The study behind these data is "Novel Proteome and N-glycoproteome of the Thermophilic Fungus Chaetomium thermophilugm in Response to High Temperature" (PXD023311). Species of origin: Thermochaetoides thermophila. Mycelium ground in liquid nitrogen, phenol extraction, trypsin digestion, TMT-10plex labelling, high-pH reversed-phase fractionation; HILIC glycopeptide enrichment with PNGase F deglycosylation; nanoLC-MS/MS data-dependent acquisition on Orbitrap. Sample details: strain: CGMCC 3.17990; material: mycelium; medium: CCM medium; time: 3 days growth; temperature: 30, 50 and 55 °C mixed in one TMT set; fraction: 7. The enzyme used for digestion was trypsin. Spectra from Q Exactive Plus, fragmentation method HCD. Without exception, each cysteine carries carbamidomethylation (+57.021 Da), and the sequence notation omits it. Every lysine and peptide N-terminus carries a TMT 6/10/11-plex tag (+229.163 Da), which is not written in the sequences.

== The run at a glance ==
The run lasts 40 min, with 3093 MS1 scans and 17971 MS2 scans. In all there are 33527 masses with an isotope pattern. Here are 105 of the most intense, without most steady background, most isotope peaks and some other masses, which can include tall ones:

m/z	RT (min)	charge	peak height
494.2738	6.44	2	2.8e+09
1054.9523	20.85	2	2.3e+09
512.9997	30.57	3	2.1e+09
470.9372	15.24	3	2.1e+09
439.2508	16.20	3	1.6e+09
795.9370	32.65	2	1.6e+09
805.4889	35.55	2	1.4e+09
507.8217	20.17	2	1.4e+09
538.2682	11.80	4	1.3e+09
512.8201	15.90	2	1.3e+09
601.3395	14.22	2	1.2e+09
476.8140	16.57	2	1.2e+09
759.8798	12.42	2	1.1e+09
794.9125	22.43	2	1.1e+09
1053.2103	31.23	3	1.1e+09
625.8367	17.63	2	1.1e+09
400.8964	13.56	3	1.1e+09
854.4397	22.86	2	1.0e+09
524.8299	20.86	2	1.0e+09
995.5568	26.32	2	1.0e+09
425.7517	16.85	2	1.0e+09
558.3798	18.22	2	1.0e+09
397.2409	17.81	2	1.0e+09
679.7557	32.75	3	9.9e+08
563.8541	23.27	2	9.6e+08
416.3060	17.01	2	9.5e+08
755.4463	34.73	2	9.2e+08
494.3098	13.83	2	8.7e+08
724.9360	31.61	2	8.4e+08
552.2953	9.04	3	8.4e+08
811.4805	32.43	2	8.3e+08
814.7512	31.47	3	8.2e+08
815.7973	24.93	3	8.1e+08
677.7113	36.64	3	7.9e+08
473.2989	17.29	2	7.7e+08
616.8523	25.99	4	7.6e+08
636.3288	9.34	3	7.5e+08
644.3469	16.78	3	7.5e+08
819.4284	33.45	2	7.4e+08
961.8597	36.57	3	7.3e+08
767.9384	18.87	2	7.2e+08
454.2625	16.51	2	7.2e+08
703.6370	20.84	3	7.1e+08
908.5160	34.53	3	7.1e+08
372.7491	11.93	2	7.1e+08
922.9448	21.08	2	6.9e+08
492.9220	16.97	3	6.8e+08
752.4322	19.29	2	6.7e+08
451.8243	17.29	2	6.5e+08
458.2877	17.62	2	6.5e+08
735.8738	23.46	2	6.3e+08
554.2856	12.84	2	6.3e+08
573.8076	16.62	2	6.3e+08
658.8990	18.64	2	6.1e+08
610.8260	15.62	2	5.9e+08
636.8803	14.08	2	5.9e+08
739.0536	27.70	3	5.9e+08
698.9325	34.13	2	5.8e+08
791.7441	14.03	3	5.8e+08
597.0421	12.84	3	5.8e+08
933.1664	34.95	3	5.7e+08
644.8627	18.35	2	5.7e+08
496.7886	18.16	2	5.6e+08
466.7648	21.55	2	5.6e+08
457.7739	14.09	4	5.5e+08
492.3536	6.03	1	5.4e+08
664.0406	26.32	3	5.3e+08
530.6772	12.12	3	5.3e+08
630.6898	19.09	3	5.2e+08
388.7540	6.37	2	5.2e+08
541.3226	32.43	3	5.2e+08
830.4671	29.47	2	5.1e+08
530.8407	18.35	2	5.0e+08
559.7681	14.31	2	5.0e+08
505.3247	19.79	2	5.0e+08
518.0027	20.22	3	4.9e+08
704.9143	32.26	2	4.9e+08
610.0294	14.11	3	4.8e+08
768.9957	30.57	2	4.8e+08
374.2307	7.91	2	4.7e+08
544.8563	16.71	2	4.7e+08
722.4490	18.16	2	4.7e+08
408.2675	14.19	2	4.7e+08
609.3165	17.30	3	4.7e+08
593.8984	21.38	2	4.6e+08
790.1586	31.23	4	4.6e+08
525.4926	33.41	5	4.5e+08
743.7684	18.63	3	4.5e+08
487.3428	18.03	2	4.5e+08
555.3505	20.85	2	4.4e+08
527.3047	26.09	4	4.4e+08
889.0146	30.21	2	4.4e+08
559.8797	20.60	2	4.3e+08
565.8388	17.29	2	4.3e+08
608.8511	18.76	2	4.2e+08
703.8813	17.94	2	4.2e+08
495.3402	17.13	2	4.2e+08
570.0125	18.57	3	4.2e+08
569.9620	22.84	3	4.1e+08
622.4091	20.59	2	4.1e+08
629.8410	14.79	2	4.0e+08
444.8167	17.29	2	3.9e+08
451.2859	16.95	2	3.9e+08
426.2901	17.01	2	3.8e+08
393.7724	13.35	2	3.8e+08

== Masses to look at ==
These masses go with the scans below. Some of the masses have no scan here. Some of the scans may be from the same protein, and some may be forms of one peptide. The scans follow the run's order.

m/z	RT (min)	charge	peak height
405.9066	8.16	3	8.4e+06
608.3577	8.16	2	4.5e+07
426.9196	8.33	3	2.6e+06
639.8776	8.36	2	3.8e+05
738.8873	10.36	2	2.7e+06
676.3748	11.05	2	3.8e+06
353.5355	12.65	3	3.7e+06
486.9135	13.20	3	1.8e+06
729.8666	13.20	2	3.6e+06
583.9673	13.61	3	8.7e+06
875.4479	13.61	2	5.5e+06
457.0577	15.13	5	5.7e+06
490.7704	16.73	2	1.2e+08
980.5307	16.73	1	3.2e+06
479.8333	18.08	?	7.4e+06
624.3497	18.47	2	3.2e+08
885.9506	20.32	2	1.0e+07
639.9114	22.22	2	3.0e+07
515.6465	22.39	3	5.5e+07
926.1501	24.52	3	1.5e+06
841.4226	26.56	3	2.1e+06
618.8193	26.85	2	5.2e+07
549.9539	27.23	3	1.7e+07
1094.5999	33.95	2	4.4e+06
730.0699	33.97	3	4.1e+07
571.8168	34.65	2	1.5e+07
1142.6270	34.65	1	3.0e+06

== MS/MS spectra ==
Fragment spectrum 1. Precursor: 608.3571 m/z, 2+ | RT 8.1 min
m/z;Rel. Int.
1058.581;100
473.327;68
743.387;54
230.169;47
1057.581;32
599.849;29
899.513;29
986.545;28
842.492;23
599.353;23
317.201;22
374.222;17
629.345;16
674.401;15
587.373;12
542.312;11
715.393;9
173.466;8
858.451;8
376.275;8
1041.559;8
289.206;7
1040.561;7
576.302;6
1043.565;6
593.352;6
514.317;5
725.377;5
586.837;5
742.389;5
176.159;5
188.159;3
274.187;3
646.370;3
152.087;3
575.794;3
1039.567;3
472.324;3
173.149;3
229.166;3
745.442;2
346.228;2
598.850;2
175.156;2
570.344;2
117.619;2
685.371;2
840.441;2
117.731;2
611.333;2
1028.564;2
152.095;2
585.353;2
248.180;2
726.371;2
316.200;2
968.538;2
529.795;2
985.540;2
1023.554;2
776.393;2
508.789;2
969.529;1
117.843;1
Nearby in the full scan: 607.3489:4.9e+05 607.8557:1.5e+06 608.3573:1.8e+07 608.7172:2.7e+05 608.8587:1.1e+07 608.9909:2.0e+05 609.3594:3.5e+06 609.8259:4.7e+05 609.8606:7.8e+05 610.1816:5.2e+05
Fragment annotation: y1 (376.275); y2 (473.327); y3 (587.373); y4 (674.401); y5 (745.442); y6 (842.492); y7 (899.513); b1 (317.201); b2 (374.222); b4 (542.312); b5 (629.345); b6 (743.387); b7 (840.441); y3-NH3 (570.344); b5-H2O (611.333); b6-H2O (725.377); a1 (289.206); a2 (346.228); a4 (514.317); a6 (715.393); precursor-H2O^2+ (599.353); precursor-NH3^2+ (599.849); whole tag (230.169)
ID: SGPASNPK
Match confidence: 0.99
From: Single-stranded DNA-binding protein (CTHT_0025560, G0S604, Chaetomium thermophilum)

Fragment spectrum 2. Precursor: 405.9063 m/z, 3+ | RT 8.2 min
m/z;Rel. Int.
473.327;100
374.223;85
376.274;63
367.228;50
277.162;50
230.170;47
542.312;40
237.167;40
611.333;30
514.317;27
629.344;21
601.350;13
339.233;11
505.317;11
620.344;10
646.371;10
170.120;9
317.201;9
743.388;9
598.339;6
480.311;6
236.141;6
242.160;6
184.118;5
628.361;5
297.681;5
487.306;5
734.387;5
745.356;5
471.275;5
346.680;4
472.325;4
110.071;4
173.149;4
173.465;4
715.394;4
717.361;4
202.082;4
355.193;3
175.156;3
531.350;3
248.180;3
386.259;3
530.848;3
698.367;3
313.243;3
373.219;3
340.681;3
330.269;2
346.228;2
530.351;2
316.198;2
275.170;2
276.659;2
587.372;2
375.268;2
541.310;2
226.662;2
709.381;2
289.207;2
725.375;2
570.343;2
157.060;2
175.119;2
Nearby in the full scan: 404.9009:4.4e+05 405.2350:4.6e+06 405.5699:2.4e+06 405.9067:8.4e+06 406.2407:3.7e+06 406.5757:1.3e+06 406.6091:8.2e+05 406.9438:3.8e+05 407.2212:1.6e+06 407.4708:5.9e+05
Same neutral mass as scan 1, at another charge and at about the same time. Shared peaks include that scan's b1, b2, b4, b5, b6, y1, y2 and y3.
Fragment annotation: y1 (376.274); y2 (473.327); y2^2+ (237.167); y3 (587.372); y5^2+ (373.219); b1 (317.201); b2 (374.223); b3 (471.275); b4 (542.312); b5 (629.344); b6 (743.388); y3-NH3 (570.343); b5-H2O (611.333); b6-H2O (725.375); a1 (289.207); a2 (346.228); a4 (514.317); a5 (601.350); a6 (715.394); internal SN (202.082); whole tag (230.170)
ID: SGPASNPK
Match confidence: 0.99
From: Single-stranded DNA-binding protein (CTHT_0025560, G0S604, Chaetomium thermophilum)

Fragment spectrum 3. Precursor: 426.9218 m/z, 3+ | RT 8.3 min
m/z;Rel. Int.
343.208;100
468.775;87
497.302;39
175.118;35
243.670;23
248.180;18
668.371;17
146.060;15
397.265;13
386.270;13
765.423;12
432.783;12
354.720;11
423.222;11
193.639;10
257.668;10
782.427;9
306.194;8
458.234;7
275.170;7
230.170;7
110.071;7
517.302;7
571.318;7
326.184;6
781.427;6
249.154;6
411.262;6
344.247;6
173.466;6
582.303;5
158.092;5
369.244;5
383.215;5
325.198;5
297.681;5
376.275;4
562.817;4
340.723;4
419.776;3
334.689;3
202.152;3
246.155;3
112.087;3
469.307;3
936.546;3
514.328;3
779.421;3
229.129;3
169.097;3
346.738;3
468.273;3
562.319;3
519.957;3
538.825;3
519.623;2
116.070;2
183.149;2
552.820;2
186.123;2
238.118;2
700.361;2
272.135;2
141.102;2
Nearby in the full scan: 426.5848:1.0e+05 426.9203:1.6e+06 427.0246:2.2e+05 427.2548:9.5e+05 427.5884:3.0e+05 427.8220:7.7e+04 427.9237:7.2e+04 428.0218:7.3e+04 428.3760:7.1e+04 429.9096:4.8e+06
Fragment annotation: y1 (175.118); y2 (246.155); y3 (343.208); y4 (458.234); y5 (571.318); y6 (668.371); y6^2+ (334.689); y7 (765.423); y7^2+ (383.215); b1 (386.270); b1^2+ (193.639); b2 (514.328); b2^2+ (257.668); b3^2+ (306.194); b4^2+ (354.720); b5^2+ (411.262); b6 (936.546); b6^2+ (468.775); b7^2+ (517.302); b8^2+ (552.820); y1-NH3 (158.092); y2-NH3 (229.129); y3-H2O (325.198); y3-NH3 (326.184); b2-NH3 (497.302); b2-NH3^2+ (249.154); b3-NH3^2+ (297.681); internal PA-CO (141.102); internal PA (169.097); internal PPID (423.222); R-NH3 immonium (112.087); whole tag (230.170)
ID: RQPPIDPAR
Match confidence: 0.99
From: Uncharacterized protein (CTHT_0042920, G0SAN6, Chaetomium thermophilum)

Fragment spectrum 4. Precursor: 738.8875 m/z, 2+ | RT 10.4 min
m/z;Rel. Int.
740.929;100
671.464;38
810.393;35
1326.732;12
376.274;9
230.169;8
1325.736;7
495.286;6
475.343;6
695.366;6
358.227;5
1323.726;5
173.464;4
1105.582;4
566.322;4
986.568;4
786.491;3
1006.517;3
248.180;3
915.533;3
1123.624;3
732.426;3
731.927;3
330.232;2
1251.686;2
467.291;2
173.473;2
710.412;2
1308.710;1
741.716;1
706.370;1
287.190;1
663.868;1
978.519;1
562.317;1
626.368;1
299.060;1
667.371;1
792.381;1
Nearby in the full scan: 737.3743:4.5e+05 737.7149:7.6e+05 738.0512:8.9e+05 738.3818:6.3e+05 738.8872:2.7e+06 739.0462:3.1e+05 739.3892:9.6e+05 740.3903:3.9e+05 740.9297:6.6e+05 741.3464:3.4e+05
Fragment annotation: -
ID: no confident match

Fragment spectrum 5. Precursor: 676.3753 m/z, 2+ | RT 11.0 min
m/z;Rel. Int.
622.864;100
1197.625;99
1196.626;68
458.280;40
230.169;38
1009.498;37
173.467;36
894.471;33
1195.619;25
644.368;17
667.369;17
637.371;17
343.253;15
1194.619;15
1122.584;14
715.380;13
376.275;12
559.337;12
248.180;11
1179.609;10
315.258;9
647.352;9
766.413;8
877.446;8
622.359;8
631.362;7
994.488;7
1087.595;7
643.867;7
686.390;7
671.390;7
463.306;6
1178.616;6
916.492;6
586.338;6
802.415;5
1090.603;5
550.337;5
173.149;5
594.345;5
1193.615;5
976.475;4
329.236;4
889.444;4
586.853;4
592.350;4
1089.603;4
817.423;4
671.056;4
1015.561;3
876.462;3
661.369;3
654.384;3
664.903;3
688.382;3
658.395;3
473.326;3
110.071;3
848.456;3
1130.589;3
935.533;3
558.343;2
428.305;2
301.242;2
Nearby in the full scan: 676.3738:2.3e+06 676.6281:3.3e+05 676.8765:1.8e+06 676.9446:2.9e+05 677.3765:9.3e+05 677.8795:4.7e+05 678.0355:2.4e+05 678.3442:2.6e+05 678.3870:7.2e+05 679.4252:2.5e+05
Fragment annotation: y1 (376.275); y2 (463.306); y3 (550.337); y4 (637.371); y5 (766.413); y6 (894.471); y7 (1009.498); b1 (343.253); b2 (458.280); b3 (586.338); b4 (715.380); b5 (802.415); b6 (889.444); b7 (976.475); y6-H2O (876.462); y6-NH3 (877.446); a1 (315.258); a3 (558.343); precursor-H2O^2+ (667.369); whole tag (230.169)
ID: IDQESSSK
Match confidence: 0.99
From: Fe2OG dioxygenase domain-containing protein (CTHT_0047190, G0S9U3, Chaetomium thermophilum)

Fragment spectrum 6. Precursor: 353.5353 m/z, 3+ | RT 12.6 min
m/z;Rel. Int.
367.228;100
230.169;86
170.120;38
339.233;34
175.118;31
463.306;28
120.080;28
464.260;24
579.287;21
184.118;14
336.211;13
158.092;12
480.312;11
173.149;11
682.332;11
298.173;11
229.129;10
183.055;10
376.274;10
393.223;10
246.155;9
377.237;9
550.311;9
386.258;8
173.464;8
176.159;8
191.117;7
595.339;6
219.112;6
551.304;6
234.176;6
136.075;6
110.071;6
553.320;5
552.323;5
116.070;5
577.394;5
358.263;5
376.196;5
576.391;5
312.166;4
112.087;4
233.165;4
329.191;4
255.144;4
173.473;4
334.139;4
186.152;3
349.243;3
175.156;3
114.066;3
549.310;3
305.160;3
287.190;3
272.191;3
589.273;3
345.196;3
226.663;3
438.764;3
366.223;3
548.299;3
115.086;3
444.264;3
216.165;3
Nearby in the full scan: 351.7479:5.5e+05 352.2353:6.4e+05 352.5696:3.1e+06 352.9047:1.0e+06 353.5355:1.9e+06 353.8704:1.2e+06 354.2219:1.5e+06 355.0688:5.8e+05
Fragment annotation: y1 (175.118); y2 (246.155); y3 (393.223); y4 (464.260); y5 (579.287); b1 (367.228); b1^2+ (184.118); b2 (480.312); b3 (595.339); b3^2+ (298.173); y1-NH3 (158.092); y2-NH3 (229.129); y3-NH3 (376.196); a1 (339.233); internal AF-CO (191.117); internal AF (219.112); internal DAF (334.139); H immonium (110.071); R-NH3 immonium (112.087); F immonium (120.080); whole tag (230.169)
ID: HIDAFAR
Match confidence: 0.99
From: Rhodanese domain-containing protein (CTHT_0022760, G0S4G8, Chaetomium thermophilum)

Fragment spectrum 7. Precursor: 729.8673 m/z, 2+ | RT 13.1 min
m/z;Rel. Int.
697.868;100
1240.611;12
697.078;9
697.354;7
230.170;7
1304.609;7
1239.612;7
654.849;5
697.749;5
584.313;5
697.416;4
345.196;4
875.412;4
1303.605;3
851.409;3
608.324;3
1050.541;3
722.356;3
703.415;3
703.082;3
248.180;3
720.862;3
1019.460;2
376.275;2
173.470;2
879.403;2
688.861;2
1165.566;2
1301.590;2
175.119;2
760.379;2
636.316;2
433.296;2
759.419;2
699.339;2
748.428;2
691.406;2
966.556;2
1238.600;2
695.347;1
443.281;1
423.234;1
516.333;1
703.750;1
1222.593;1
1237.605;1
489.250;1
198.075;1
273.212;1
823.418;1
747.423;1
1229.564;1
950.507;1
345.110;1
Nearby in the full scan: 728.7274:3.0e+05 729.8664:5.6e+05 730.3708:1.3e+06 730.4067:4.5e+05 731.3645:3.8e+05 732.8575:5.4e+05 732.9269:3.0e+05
Fragment annotation: y1 (376.275); y2 (433.296); y6 (823.418); b1 (345.196); b3 (489.250); b4 (636.316); b7 (879.403); y3-CH4SO (516.333); y6-CH4SO (759.419); y9-CH4SO (1050.541); b9-CH4SO (1019.460); a4 (608.324); a7 (851.409); precursor-CH4SO^2+ (697.868); precursor-H2O^2+ (720.862); whole tag (230.170)
ID: DSGFGGEM[Oxidation]GK
Match confidence: 0.90
From: aldehyde dehydrogenase (NAD(+)) (CTHT_0001500, G0RZ29, Chaetomium thermophilum)

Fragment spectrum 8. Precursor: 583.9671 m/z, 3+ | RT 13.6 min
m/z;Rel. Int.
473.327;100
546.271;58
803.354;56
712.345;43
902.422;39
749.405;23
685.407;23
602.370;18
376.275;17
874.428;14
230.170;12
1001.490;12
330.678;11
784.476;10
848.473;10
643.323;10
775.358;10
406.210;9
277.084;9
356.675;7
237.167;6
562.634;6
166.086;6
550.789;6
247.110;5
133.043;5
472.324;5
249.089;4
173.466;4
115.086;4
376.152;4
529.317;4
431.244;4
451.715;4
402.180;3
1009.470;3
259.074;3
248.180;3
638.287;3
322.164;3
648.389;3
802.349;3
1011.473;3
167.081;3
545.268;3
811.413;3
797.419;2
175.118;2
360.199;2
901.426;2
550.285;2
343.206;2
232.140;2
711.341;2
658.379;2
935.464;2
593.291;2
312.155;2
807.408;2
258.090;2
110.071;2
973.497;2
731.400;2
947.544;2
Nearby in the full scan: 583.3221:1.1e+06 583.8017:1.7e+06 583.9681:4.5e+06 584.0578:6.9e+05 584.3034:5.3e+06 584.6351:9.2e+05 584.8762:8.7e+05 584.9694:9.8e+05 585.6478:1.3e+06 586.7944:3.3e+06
Fragment annotation: y1 (376.275); y2 (473.327); y2^2+ (237.167); y3 (602.370); y4 (749.405); y5 (848.473); y6 (947.544); b2 (431.244); b3 (546.271); b4 (643.323); b5 (803.354); b6 (902.422); b7 (1001.490); y4-CH4SO (685.407); y4-H2O (731.400); y5-CH4SO (784.476); a5 (775.358); a6 (874.428); a7 (973.497); precursor-CH4SO^3+ (562.634); internal VM[Oxidation] (247.110); internal M[Oxidation]E-CO (249.089); internal PC (258.090); internal M[Oxidation]E-H2O (259.074); internal M[Oxidation]E (277.084); internal VM[Oxidation]E (376.152); C(cam) immonium (133.043); whole tag (230.170)
ID: SNDPCVVM[Oxidation]EPK
Match confidence: 0.99
From: 2-oxoisovalerate dehydrogenase subunit beta, mitochondrial (CTHT_0041430, P9WF02, Chaetomium thermophilum)

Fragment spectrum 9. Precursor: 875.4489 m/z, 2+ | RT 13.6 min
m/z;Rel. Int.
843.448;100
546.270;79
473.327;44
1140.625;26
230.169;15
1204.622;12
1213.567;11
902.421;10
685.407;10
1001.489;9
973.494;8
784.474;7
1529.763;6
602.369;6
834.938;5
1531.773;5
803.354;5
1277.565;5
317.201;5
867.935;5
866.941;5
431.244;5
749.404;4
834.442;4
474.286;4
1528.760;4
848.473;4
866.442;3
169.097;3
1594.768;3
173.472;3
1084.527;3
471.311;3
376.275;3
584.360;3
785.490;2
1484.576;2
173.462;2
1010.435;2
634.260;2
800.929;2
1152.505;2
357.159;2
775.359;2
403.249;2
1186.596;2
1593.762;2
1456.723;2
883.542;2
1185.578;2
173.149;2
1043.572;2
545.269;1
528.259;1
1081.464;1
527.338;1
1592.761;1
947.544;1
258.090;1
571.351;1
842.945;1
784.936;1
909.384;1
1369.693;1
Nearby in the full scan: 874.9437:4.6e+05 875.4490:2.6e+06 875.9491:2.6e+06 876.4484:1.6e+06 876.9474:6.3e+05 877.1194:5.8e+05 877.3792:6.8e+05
Same neutral mass as scan 8, in a different charge state and at about the same time. Recurring here: scan 8's b6, b7, y1, y2, y3, y4, y5 and y6.
Fragment annotation: y1 (376.275); y2 (473.327); y3 (602.369); y4 (749.404); y5 (848.473); y6 (947.544); y8 (1204.622); b1 (317.201); b2 (431.244); b3 (546.270); b5 (803.354); b6 (902.421); b7 (1001.489); b9 (1277.565); y3-H2O (584.360); y4-CH4SO (685.407); y5-CH4SO (784.474); y6-CH4SO (883.542); y7-CH4SO (1043.572); y8-CH4SO (1140.625); y10-CH4SO (1369.693); b3-H2O (528.259); b8-CH4SO (1084.527); b9-CH4SO (1213.567); a2 (403.249); a5 (775.359); a7 (973.494); precursor-CH4SO^2+ (843.448); precursor-H2O^2+ (866.442); precursor-NH3^2+ (866.941); internal PC (258.090); internal PCV (357.159); whole tag (230.169)
ID: SNDPCVVM[Oxidation]EPK
Match confidence: 0.99
From: 2-oxoisovalerate dehydrogenase subunit beta, mitochondrial (CTHT_0041430, P9WF02, Chaetomium thermophilum)

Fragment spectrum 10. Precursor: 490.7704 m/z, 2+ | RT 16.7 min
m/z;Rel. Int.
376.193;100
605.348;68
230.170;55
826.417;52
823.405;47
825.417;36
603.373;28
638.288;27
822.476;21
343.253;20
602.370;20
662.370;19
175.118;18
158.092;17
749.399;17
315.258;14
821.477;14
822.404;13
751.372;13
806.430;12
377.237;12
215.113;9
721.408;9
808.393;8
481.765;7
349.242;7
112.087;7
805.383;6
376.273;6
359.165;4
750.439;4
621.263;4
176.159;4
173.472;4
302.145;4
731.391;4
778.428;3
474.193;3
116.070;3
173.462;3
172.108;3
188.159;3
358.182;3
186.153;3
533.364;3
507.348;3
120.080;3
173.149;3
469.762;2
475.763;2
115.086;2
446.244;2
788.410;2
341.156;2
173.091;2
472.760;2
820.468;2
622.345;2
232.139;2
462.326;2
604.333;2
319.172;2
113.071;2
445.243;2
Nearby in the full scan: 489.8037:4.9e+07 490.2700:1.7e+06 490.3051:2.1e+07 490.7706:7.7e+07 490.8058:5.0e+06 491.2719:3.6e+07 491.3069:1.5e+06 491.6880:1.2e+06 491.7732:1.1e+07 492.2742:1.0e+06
Fragment annotation: y1 (175.118); y2 (232.139); y3 (319.172); y4 (376.193); y6 (638.288); b1 (343.253); b3 (605.348); b4 (662.370); b5 (749.399); b6 (806.430); y1-NH3 (158.092); y2-NH3 (215.113); y3-NH3 (302.145); y4-H2O (358.182); y4-NH3 (359.165); y5-NH3 (474.193); y6-NH3 (621.263); b5-H2O (731.391); b6-H2O (788.410); a1 (315.258); a2 (462.326); a5 (721.408); a6 (778.428); precursor-H2O^2+ (481.765); R-NH3 immonium (112.087); F immonium (120.080); whole tag (230.170)
ID: IFDGSGR
Match confidence: 0.99
From: Vacuolar proton pump subunit B (CTHT_0005300, G0RY39, Chaetomium thermophilum)

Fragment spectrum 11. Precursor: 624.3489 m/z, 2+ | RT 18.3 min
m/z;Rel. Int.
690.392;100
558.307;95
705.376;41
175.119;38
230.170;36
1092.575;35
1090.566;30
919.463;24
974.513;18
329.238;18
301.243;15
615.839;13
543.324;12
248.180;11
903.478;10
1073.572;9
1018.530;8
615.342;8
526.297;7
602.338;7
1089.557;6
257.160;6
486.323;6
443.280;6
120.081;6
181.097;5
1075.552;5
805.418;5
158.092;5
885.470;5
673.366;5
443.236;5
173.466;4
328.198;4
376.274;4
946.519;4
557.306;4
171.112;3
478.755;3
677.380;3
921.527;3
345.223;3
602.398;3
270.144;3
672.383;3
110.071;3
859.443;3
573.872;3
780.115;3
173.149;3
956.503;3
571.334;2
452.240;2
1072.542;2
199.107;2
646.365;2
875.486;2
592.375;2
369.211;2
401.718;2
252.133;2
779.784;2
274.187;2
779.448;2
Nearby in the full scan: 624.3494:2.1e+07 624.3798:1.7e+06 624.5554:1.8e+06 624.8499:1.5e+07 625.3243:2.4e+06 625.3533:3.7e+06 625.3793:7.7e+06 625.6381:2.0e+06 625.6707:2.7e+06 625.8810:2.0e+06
Fragment annotation: y1 (175.119); y2 (274.187); y3 (345.223); y5 (543.324); y6 (690.392); y7 (805.418); y8 (919.463); b1 (329.238); b2 (443.280); b3 (558.307); b4 (705.376); b6 (903.478); b7 (974.513); b8 (1073.572); y1-NH3 (158.092); y2-NH3 (257.160); y3-NH3 (328.198); y5-NH3 (526.297); y6-H2O (672.383); y6-NH3 (673.366); b6-H2O (885.470); b7-H2O (956.503); a1 (301.243); a4 (677.380); a6 (875.486); a7 (946.519); precursor-H2O^2+ (615.342); precursor-NH3^2+ (615.839); internal AV (171.112); internal PT-H2O (181.097); internal PT (199.107); internal PTA-H2O (252.133); internal PTA (270.144); internal PTAV (369.211); F immonium (120.081); whole tag (230.170)
ID: VNDFPTAVR
Match confidence: 0.99
From: Cytochrome c oxidase subunit 6, mitochondrial (CTHT_0028390, G0S7J7, Chaetomium thermophilum)

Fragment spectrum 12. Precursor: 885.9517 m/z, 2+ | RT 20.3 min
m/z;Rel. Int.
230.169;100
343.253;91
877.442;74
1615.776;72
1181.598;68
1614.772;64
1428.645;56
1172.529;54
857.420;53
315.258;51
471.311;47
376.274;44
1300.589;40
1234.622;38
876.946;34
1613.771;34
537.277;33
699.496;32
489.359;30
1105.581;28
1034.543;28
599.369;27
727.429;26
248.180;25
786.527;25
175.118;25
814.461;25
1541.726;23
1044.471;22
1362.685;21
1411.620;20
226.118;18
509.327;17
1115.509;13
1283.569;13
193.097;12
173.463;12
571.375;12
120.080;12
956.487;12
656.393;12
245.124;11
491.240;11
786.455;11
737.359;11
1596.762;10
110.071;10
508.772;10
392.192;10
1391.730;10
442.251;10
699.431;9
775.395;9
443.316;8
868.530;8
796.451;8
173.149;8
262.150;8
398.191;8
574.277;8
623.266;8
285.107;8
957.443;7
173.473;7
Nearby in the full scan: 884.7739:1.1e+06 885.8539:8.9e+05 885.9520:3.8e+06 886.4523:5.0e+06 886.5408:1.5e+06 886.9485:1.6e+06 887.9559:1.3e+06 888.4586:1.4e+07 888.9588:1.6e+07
Fragment annotation: -
ID: none found

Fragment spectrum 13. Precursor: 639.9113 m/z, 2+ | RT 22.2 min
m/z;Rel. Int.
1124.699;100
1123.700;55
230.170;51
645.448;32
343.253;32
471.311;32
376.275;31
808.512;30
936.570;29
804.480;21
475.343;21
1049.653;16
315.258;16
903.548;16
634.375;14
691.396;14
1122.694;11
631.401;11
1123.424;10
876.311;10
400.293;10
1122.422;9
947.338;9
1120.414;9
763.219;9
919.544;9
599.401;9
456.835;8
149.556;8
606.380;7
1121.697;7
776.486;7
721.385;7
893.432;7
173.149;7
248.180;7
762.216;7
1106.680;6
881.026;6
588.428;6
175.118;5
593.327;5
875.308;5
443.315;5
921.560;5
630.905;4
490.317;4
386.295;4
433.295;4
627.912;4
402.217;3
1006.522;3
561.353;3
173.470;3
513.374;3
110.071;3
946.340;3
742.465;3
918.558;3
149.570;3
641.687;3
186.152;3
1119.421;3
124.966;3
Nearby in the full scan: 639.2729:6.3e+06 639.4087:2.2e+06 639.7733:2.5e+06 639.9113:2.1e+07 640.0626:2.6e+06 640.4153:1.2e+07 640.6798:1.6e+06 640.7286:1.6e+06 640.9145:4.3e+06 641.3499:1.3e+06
Fragment annotation: y1 (376.275); y2 (475.343); y3 (588.428); y4 (645.448); y5 (808.512); y6 (936.570); b1 (343.253); b2 (471.311); b3 (634.375); b4 (691.396); b5 (804.480); b6 (903.548); y6-NH3 (919.544); a1 (315.258); a2 (443.315); a3 (606.380); a5 (776.486); precursor-H2O^2+ (630.905); precursor-NH3^2+ (631.401); whole tag (230.170)
ID: LQYGIVK
Match confidence: 0.99
From: aldehyde dehydrogenase (NAD(+)) (CTHT_0001500, G0RZ29, Chaetomium thermophilum)
Likely interfering peptide: KLVLLGDGACGK [z=3] - y2 (433.295); y3 (593.327); y5 (721.385); y7 (893.432); y8 (1006.522)

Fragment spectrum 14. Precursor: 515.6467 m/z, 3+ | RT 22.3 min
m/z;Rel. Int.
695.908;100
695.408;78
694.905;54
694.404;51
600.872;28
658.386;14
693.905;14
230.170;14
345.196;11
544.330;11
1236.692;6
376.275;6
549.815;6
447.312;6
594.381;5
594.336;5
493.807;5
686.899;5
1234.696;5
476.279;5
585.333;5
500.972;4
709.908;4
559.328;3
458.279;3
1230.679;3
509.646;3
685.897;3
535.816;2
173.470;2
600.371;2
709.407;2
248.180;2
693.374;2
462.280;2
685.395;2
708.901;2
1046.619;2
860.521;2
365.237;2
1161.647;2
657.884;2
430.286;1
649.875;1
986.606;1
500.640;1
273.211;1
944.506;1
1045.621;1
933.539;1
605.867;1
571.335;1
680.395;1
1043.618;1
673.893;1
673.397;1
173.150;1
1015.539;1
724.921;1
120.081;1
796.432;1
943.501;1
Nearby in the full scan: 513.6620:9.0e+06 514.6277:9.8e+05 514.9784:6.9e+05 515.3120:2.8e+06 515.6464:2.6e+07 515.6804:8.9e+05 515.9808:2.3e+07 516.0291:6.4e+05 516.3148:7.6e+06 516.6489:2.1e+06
Fragment annotation: -
ID: no peptide assigned

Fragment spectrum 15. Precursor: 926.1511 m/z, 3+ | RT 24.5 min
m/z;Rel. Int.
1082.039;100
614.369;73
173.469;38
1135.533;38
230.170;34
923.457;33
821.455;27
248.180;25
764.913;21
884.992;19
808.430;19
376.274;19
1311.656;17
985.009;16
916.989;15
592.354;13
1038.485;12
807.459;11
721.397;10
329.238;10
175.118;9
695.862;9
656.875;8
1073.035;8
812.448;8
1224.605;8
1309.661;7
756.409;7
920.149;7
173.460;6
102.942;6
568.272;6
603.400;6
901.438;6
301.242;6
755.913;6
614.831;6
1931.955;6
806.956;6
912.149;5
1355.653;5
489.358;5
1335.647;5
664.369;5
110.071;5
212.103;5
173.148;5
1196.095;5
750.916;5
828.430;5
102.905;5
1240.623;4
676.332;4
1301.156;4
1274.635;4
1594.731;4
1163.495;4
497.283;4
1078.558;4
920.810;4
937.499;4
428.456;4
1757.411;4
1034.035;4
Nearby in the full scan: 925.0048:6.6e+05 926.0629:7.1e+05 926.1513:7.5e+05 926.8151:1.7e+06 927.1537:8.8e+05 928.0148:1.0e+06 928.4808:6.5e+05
Fragment annotation: y1 (175.118); y7 (808.430); y8 (923.457); y9 (1038.485); y10 (1135.533); y10^2+ (568.272); y12 (1335.647); y17^2+ (1082.039); y19^2+ (1196.095); y20^2+ (1224.605); b1 (329.238); b4 (614.369); b7^2+ (592.354); b8^2+ (656.875); b9^2+ (721.397); b10^2+ (764.913); b11^2+ (821.455); b14^2+ (985.009); y17-H2O^2+ (1073.035); b10-H2O^2+ (755.913); b11-H2O^2+ (812.448); a1 (301.242); precursor-H2O^3+ (920.149); internal PKDEE (828.430); whole tag (230.170); b10-H2O^2+ 13C (756.409)
ID: VGLDPKDEESLPN[Deamidated]DVSQAFTR
Match confidence: 0.99
From: Uncharacterized protein (CTHT_0008470, G0S023, Chaetomium thermophilum)

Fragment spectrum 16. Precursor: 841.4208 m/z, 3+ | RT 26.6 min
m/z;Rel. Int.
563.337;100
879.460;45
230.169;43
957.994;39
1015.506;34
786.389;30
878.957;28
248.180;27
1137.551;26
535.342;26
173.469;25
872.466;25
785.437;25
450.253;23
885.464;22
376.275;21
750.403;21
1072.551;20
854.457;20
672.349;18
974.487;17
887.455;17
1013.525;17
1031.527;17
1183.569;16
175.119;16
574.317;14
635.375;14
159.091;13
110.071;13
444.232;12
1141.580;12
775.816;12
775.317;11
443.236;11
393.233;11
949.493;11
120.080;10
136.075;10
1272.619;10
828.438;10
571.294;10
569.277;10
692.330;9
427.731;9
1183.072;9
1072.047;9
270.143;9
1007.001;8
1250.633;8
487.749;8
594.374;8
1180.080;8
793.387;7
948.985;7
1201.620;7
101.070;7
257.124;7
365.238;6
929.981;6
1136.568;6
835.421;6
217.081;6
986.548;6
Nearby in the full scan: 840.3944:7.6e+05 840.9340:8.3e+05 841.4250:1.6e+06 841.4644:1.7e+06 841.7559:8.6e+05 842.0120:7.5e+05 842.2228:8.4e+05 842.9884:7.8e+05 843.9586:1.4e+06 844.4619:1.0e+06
Fragment annotation: y1 (376.275); y3 (635.375); y4 (750.403); y5 (887.455); y5^2+ (444.232); y6 (974.487); y6^2+ (487.749); y7 (1137.551); y7^2+ (569.277); y8 (1250.633); b3 (574.317); b5 (786.389); b6 (885.464); b7 (1013.525); b8 (1141.580); b9 (1272.619); precursor-H2O^3+ (835.421); Q immonium (101.070); H immonium (110.071); Y immonium (136.075); W immonium (159.091); whole tag (230.169)
ID: WASPDVQQMIYSHDCVK
Match confidence: 0.99
From: FAD-binding domain-containing protein (CTHT_0033290, G0S5K6, Chaetomium thermophilum)

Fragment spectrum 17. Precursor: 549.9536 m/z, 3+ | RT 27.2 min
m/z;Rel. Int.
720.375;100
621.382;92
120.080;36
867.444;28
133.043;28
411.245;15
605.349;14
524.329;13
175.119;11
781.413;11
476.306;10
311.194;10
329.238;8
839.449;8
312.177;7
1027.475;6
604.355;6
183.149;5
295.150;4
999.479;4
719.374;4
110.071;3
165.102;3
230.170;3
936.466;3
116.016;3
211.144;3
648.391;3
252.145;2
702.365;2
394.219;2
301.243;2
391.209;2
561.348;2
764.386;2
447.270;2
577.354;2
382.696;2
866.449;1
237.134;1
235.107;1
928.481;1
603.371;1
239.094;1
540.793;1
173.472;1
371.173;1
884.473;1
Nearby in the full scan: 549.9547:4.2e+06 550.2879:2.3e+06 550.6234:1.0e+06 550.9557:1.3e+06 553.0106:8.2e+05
Fragment annotation: y1 (175.119); y2 (312.177); y3 (411.245); y4 (524.329); y5 (621.382); y5^2+ (311.194); y6 (781.413); y6^2+ (391.209); y7 (928.481); b1 (329.238); b2 (476.306); b3 (605.349); b4 (720.375); b5 (867.444); b6 (1027.475); y2-NH3 (295.150); y3-NH3 (394.219); y5-NH3 (604.355); y6-NH3 (764.386); y6-NH3^2+ (382.696); b4-H2O (702.365); a1 (301.243); a3 (577.354); a5 (839.449); a6 (999.479); internal PL-CO (183.149); internal PL (211.144); internal VH (237.134); internal CPL (371.173); internal PLVH (447.270); H immonium (110.071); F immonium (120.080); C(cam) immonium (133.043); whole tag (230.170)
ID: VFEDFCPLVHR
Match confidence: 0.99
From: FAD-binding domain-containing protein (CTHT_0033290, G0S5K6, Chaetomium thermophilum)

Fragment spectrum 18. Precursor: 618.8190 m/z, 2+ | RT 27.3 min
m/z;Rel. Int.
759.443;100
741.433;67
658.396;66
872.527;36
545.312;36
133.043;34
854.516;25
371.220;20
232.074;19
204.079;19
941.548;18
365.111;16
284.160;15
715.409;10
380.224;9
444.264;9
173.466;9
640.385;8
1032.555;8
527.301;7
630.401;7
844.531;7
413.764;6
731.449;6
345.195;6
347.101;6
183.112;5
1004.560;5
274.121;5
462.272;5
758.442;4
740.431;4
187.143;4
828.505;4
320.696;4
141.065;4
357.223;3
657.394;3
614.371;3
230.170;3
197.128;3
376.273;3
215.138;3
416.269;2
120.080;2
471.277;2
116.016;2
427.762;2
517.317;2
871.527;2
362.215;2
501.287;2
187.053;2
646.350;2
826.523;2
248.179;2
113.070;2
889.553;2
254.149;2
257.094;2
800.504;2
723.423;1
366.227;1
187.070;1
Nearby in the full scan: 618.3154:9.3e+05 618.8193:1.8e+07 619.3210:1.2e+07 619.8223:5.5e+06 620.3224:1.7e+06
Fragment annotation: y3 (365.111); b1 (345.195); b2 (444.264); b3 (545.312); b4 (658.396); b5 (759.443); b6 (872.527); b7 (1032.555); y2-H2O (187.070); y3-H2O (347.101); b3-H2O (527.301); b4-H2O (640.385); b5-H2O (741.433); b6-H2O (854.516); a2 (416.269); a3 (517.317); a4 (630.401); a5 (731.449); a6 (844.531); a7 (1004.560); internal TL-CO (187.143); internal TL-H2O (197.128); internal CA-CO (204.079); internal TL (215.138); internal CA (232.074); internal LC (274.121); C(cam) immonium (133.043); whole tag (230.170)
ID: DVTLTLCAD
Match confidence: 0.99
From: Bys1 family protein (CTHT_0027570, G0S763, Chaetomium thermophilum)

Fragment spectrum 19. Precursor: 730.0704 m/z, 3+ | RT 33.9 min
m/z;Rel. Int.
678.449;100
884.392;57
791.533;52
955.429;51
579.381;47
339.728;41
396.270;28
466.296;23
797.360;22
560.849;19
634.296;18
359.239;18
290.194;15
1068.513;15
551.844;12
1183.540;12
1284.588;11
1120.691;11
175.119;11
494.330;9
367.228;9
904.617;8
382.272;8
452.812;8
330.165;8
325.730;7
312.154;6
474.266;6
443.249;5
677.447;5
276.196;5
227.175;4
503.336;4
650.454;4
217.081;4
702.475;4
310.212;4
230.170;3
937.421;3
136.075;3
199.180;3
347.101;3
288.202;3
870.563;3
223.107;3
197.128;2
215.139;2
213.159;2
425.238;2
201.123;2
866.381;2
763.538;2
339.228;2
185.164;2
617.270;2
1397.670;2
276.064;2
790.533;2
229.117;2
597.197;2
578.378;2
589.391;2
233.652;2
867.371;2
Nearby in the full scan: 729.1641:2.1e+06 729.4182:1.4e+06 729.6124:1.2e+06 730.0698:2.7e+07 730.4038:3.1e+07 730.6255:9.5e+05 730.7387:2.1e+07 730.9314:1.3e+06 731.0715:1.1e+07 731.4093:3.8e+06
Fragment annotation: y1 (175.119); y2 (288.202); y3 (359.239); y4 (474.266); y5 (634.296); y6 (797.360); y7 (884.392); y8 (955.429); y9 (1068.513); y10 (1183.540); y11 (1284.588); y12 (1397.670); b1 (367.228); b2 (466.296); b2^2+ (233.652); b3 (579.381); b3^2+ (290.194); b4 (678.449); b4^2+ (339.728); b5 (791.533); b5^2+ (396.270); b6 (904.617); b6^2+ (452.812); b7^2+ (503.336); b8 (1120.691); b8^2+ (560.849); y5-NH3 (617.270); y7-H2O (866.381); y7-NH3 (867.371); y8-H2O (937.421); b7-H2O^2+ (494.330); b8-H2O^2+ (551.844); a4 (650.454); a5 (763.538); internal VL-CO (185.164); internal LT-H2O (197.128); internal IL-CO (199.180); internal DL-CO (201.123); internal VL (213.159); internal LT (215.139); internal TD (217.081); internal IL (227.175); internal DL (229.117); internal CD (276.064); internal LTD-H2O (312.154); internal LTD (330.165); internal CDA (347.101); internal ILTD (443.249); Y immonium (136.075); whole tag (230.170)
ID: HVLVILTDLASYCDALR
Match confidence: 0.99
From: Vacuolar proton pump subunit B (CTHT_0005300, G0RY39, Chaetomium thermophilum)

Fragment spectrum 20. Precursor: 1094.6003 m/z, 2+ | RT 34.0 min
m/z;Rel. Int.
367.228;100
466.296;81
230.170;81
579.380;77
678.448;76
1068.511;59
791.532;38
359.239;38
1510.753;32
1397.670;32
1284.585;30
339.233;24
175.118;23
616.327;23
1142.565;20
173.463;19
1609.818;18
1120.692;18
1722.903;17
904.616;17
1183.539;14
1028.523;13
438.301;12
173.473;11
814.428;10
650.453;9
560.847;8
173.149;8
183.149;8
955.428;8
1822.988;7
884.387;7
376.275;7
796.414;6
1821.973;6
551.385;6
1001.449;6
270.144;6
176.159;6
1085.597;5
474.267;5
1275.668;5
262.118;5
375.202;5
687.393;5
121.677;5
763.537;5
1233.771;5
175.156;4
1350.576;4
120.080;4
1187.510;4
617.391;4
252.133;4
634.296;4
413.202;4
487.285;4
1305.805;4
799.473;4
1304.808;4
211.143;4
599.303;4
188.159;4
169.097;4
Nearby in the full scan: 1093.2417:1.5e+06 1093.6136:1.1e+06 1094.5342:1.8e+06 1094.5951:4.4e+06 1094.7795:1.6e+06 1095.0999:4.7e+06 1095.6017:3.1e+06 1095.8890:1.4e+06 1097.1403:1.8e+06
The same neutral mass as scan 19, at another charge and at about the same time. The peaks in common include that scan's y4, y5, y7, y8, y9, y10, y11 and y12.
Fragment annotation: y1 (175.118); y3 (359.239); y4 (474.267); y5 (634.296); y7 (884.387); y8 (955.428); y9 (1068.511); y10 (1183.539); y11 (1284.585); y12 (1397.670); y13 (1510.753); y14 (1609.818); y15 (1722.903); y16 (1821.973); b1 (367.228); b2 (466.296); b3 (579.380); b4 (678.448); b5 (791.532); b6 (904.616); b8 (1120.692); b8^2+ (560.847); b9 (1233.771); b9^2+ (617.391); b10 (1304.808); y14-H2O^2+ (796.414); a1 (339.233); a2 (438.301); a3 (551.385); a4 (650.453); a5 (763.537); precursor-H2O^2+ (1085.597); whole tag (230.170); b10 13C (1305.805); y16 13C (1822.988)
ID: HVLVILTDLASYCDALR
Match confidence: 0.99
From: Vacuolar proton pump subunit B (CTHT_0005300, G0RY39, Chaetomium thermophilum)

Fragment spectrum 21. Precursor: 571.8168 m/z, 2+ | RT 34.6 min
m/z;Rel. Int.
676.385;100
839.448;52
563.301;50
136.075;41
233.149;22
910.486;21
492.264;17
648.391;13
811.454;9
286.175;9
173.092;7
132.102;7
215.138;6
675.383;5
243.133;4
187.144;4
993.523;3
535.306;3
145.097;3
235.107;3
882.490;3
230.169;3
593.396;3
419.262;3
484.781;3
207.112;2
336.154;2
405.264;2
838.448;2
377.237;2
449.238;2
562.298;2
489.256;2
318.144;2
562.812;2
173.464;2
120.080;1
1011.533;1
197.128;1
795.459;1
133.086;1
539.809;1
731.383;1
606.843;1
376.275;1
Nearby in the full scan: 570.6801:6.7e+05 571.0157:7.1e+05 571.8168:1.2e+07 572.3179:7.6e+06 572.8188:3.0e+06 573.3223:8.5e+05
Fragment annotation: y1 (132.102); y2 (233.149); b1 (377.237); b2 (492.264); b3 (563.301); b4 (676.385); b5 (839.448); b6 (910.486); b7 (1011.533); y2-H2O (215.138); y3-H2O (286.175); y4-H2O (449.238); b7-H2O (993.523); a3 (535.306); a4 (648.391); a5 (811.454); a6 (882.490); precursor-H2O^2+ (562.812); internal AT-CO (145.097); internal AT (173.092); internal YA-CO (207.112); internal YA (235.107); internal YAT-H2O (318.144); internal YAT (336.154); F immonium (120.080); Y immonium (136.075); whole tag (230.169)
ID: FDAIYATL
Match confidence: 0.99
From: FAD-binding domain-containing protein (CTHT_0033290, G0S5K6, Chaetomium thermophilum)

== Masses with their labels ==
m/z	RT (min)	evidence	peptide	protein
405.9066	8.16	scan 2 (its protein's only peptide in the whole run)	SGPASNPK	Single-stranded DNA-binding protein (G0S604) (rests on one peptide)
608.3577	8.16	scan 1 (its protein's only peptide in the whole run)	SGPASNPK	Single-stranded DNA-binding protein (G0S604) (rests on one peptide)
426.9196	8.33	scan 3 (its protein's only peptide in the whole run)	RQPPIDPAR	Uncharacterized protein (G0SAN6) (rests on one peptide)
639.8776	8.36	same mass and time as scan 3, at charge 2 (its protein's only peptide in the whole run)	RQPPIDPAR	Uncharacterized protein (G0SAN6) (rests on one peptide)
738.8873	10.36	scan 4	unlabelled	-
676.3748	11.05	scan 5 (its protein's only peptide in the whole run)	IDQESSSK	Fe2OG dioxygenase domain-containing protein (G0S9U3) (rests on one peptide)
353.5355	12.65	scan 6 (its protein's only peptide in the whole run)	HIDAFAR	Rhodanese domain-containing protein (G0S4G8) (rests on one peptide)
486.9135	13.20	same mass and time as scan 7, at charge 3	DSGFGGEM[Oxidation]GK	aldehyde dehydrogenase (NAD(+)) (G0RZ29)
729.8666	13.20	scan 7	DSGFGGEM[Oxidation]GK	aldehyde dehydrogenase (NAD(+)) (G0RZ29)
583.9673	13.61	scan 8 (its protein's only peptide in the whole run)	SNDPCVVM[Oxidation]EPK	CTHT_0041430 (rests on one peptide)
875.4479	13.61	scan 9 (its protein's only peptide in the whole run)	SNDPCVVM[Oxidation]EPK	CTHT_0041430 (rests on one peptide)
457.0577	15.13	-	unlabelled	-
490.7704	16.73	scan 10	IFDGSGR	Vacuolar proton pump subunit B (G0RY39)
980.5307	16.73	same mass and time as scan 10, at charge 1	IFDGSGR	Vacuolar proton pump subunit B (G0RY39)
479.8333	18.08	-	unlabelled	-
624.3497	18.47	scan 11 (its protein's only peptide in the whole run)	VNDFPTAVR	Cytochrome c oxidase subunit 6, mitochondrial (G0S7J7) (rests on one peptide)
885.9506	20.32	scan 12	unlabelled	-
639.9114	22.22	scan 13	LQYGIVK	aldehyde dehydrogenase (NAD(+)) (G0RZ29)
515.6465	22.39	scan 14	unlabelled	-
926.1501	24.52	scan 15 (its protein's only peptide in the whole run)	VGLDPKDEESLPN[Deamidated]DVSQAFTR	Uncharacterized protein (G0S023) (rests on one peptide)
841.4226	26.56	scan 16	WASPDVQQMIYSHDCVK	FAD-binding domain-containing protein (G0S5K6)
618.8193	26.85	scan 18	DVTLTLCAD	Bys1 family protein (G0S763)
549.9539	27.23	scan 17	VFEDFCPLVHR	FAD-binding domain-containing protein (G0S5K6)
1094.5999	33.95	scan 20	HVLVILTDLASYCDALR	Vacuolar proton pump subunit B (G0RY39)
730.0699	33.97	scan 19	HVLVILTDLASYCDALR	Vacuolar proton pump subunit B (G0RY39)
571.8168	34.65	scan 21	FDAIYATL	FAD-binding domain-containing protein (G0S5K6)
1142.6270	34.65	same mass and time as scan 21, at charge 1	FDAIYATL	FAD-binding domain-containing protein (G0S5K6)

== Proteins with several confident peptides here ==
- Scans 7 and 13: 2 peptides of aldehyde dehydrogenase (NAD(+)) (CTHT_0001500, G0RZ29, Chaetomium thermophilum). These scans cover residues 323-329 and 449-458 of its 474 residues.
- Scans 10, 19 and 20: 2 peptides of Vacuolar proton pump subunit B (CTHT_0005300, G0RY39, Chaetomium thermophilum). These scans cover residues 102-108 and 267-283 of its 510 residues.
- Scans 16, 17 and 21: 3 peptides of FAD-binding domain-containing protein (CTHT_0033290, G0S5K6, Chaetomium thermophilum). These scans cover residues 272-282, 414-430 and 436-443 of its 443 residues.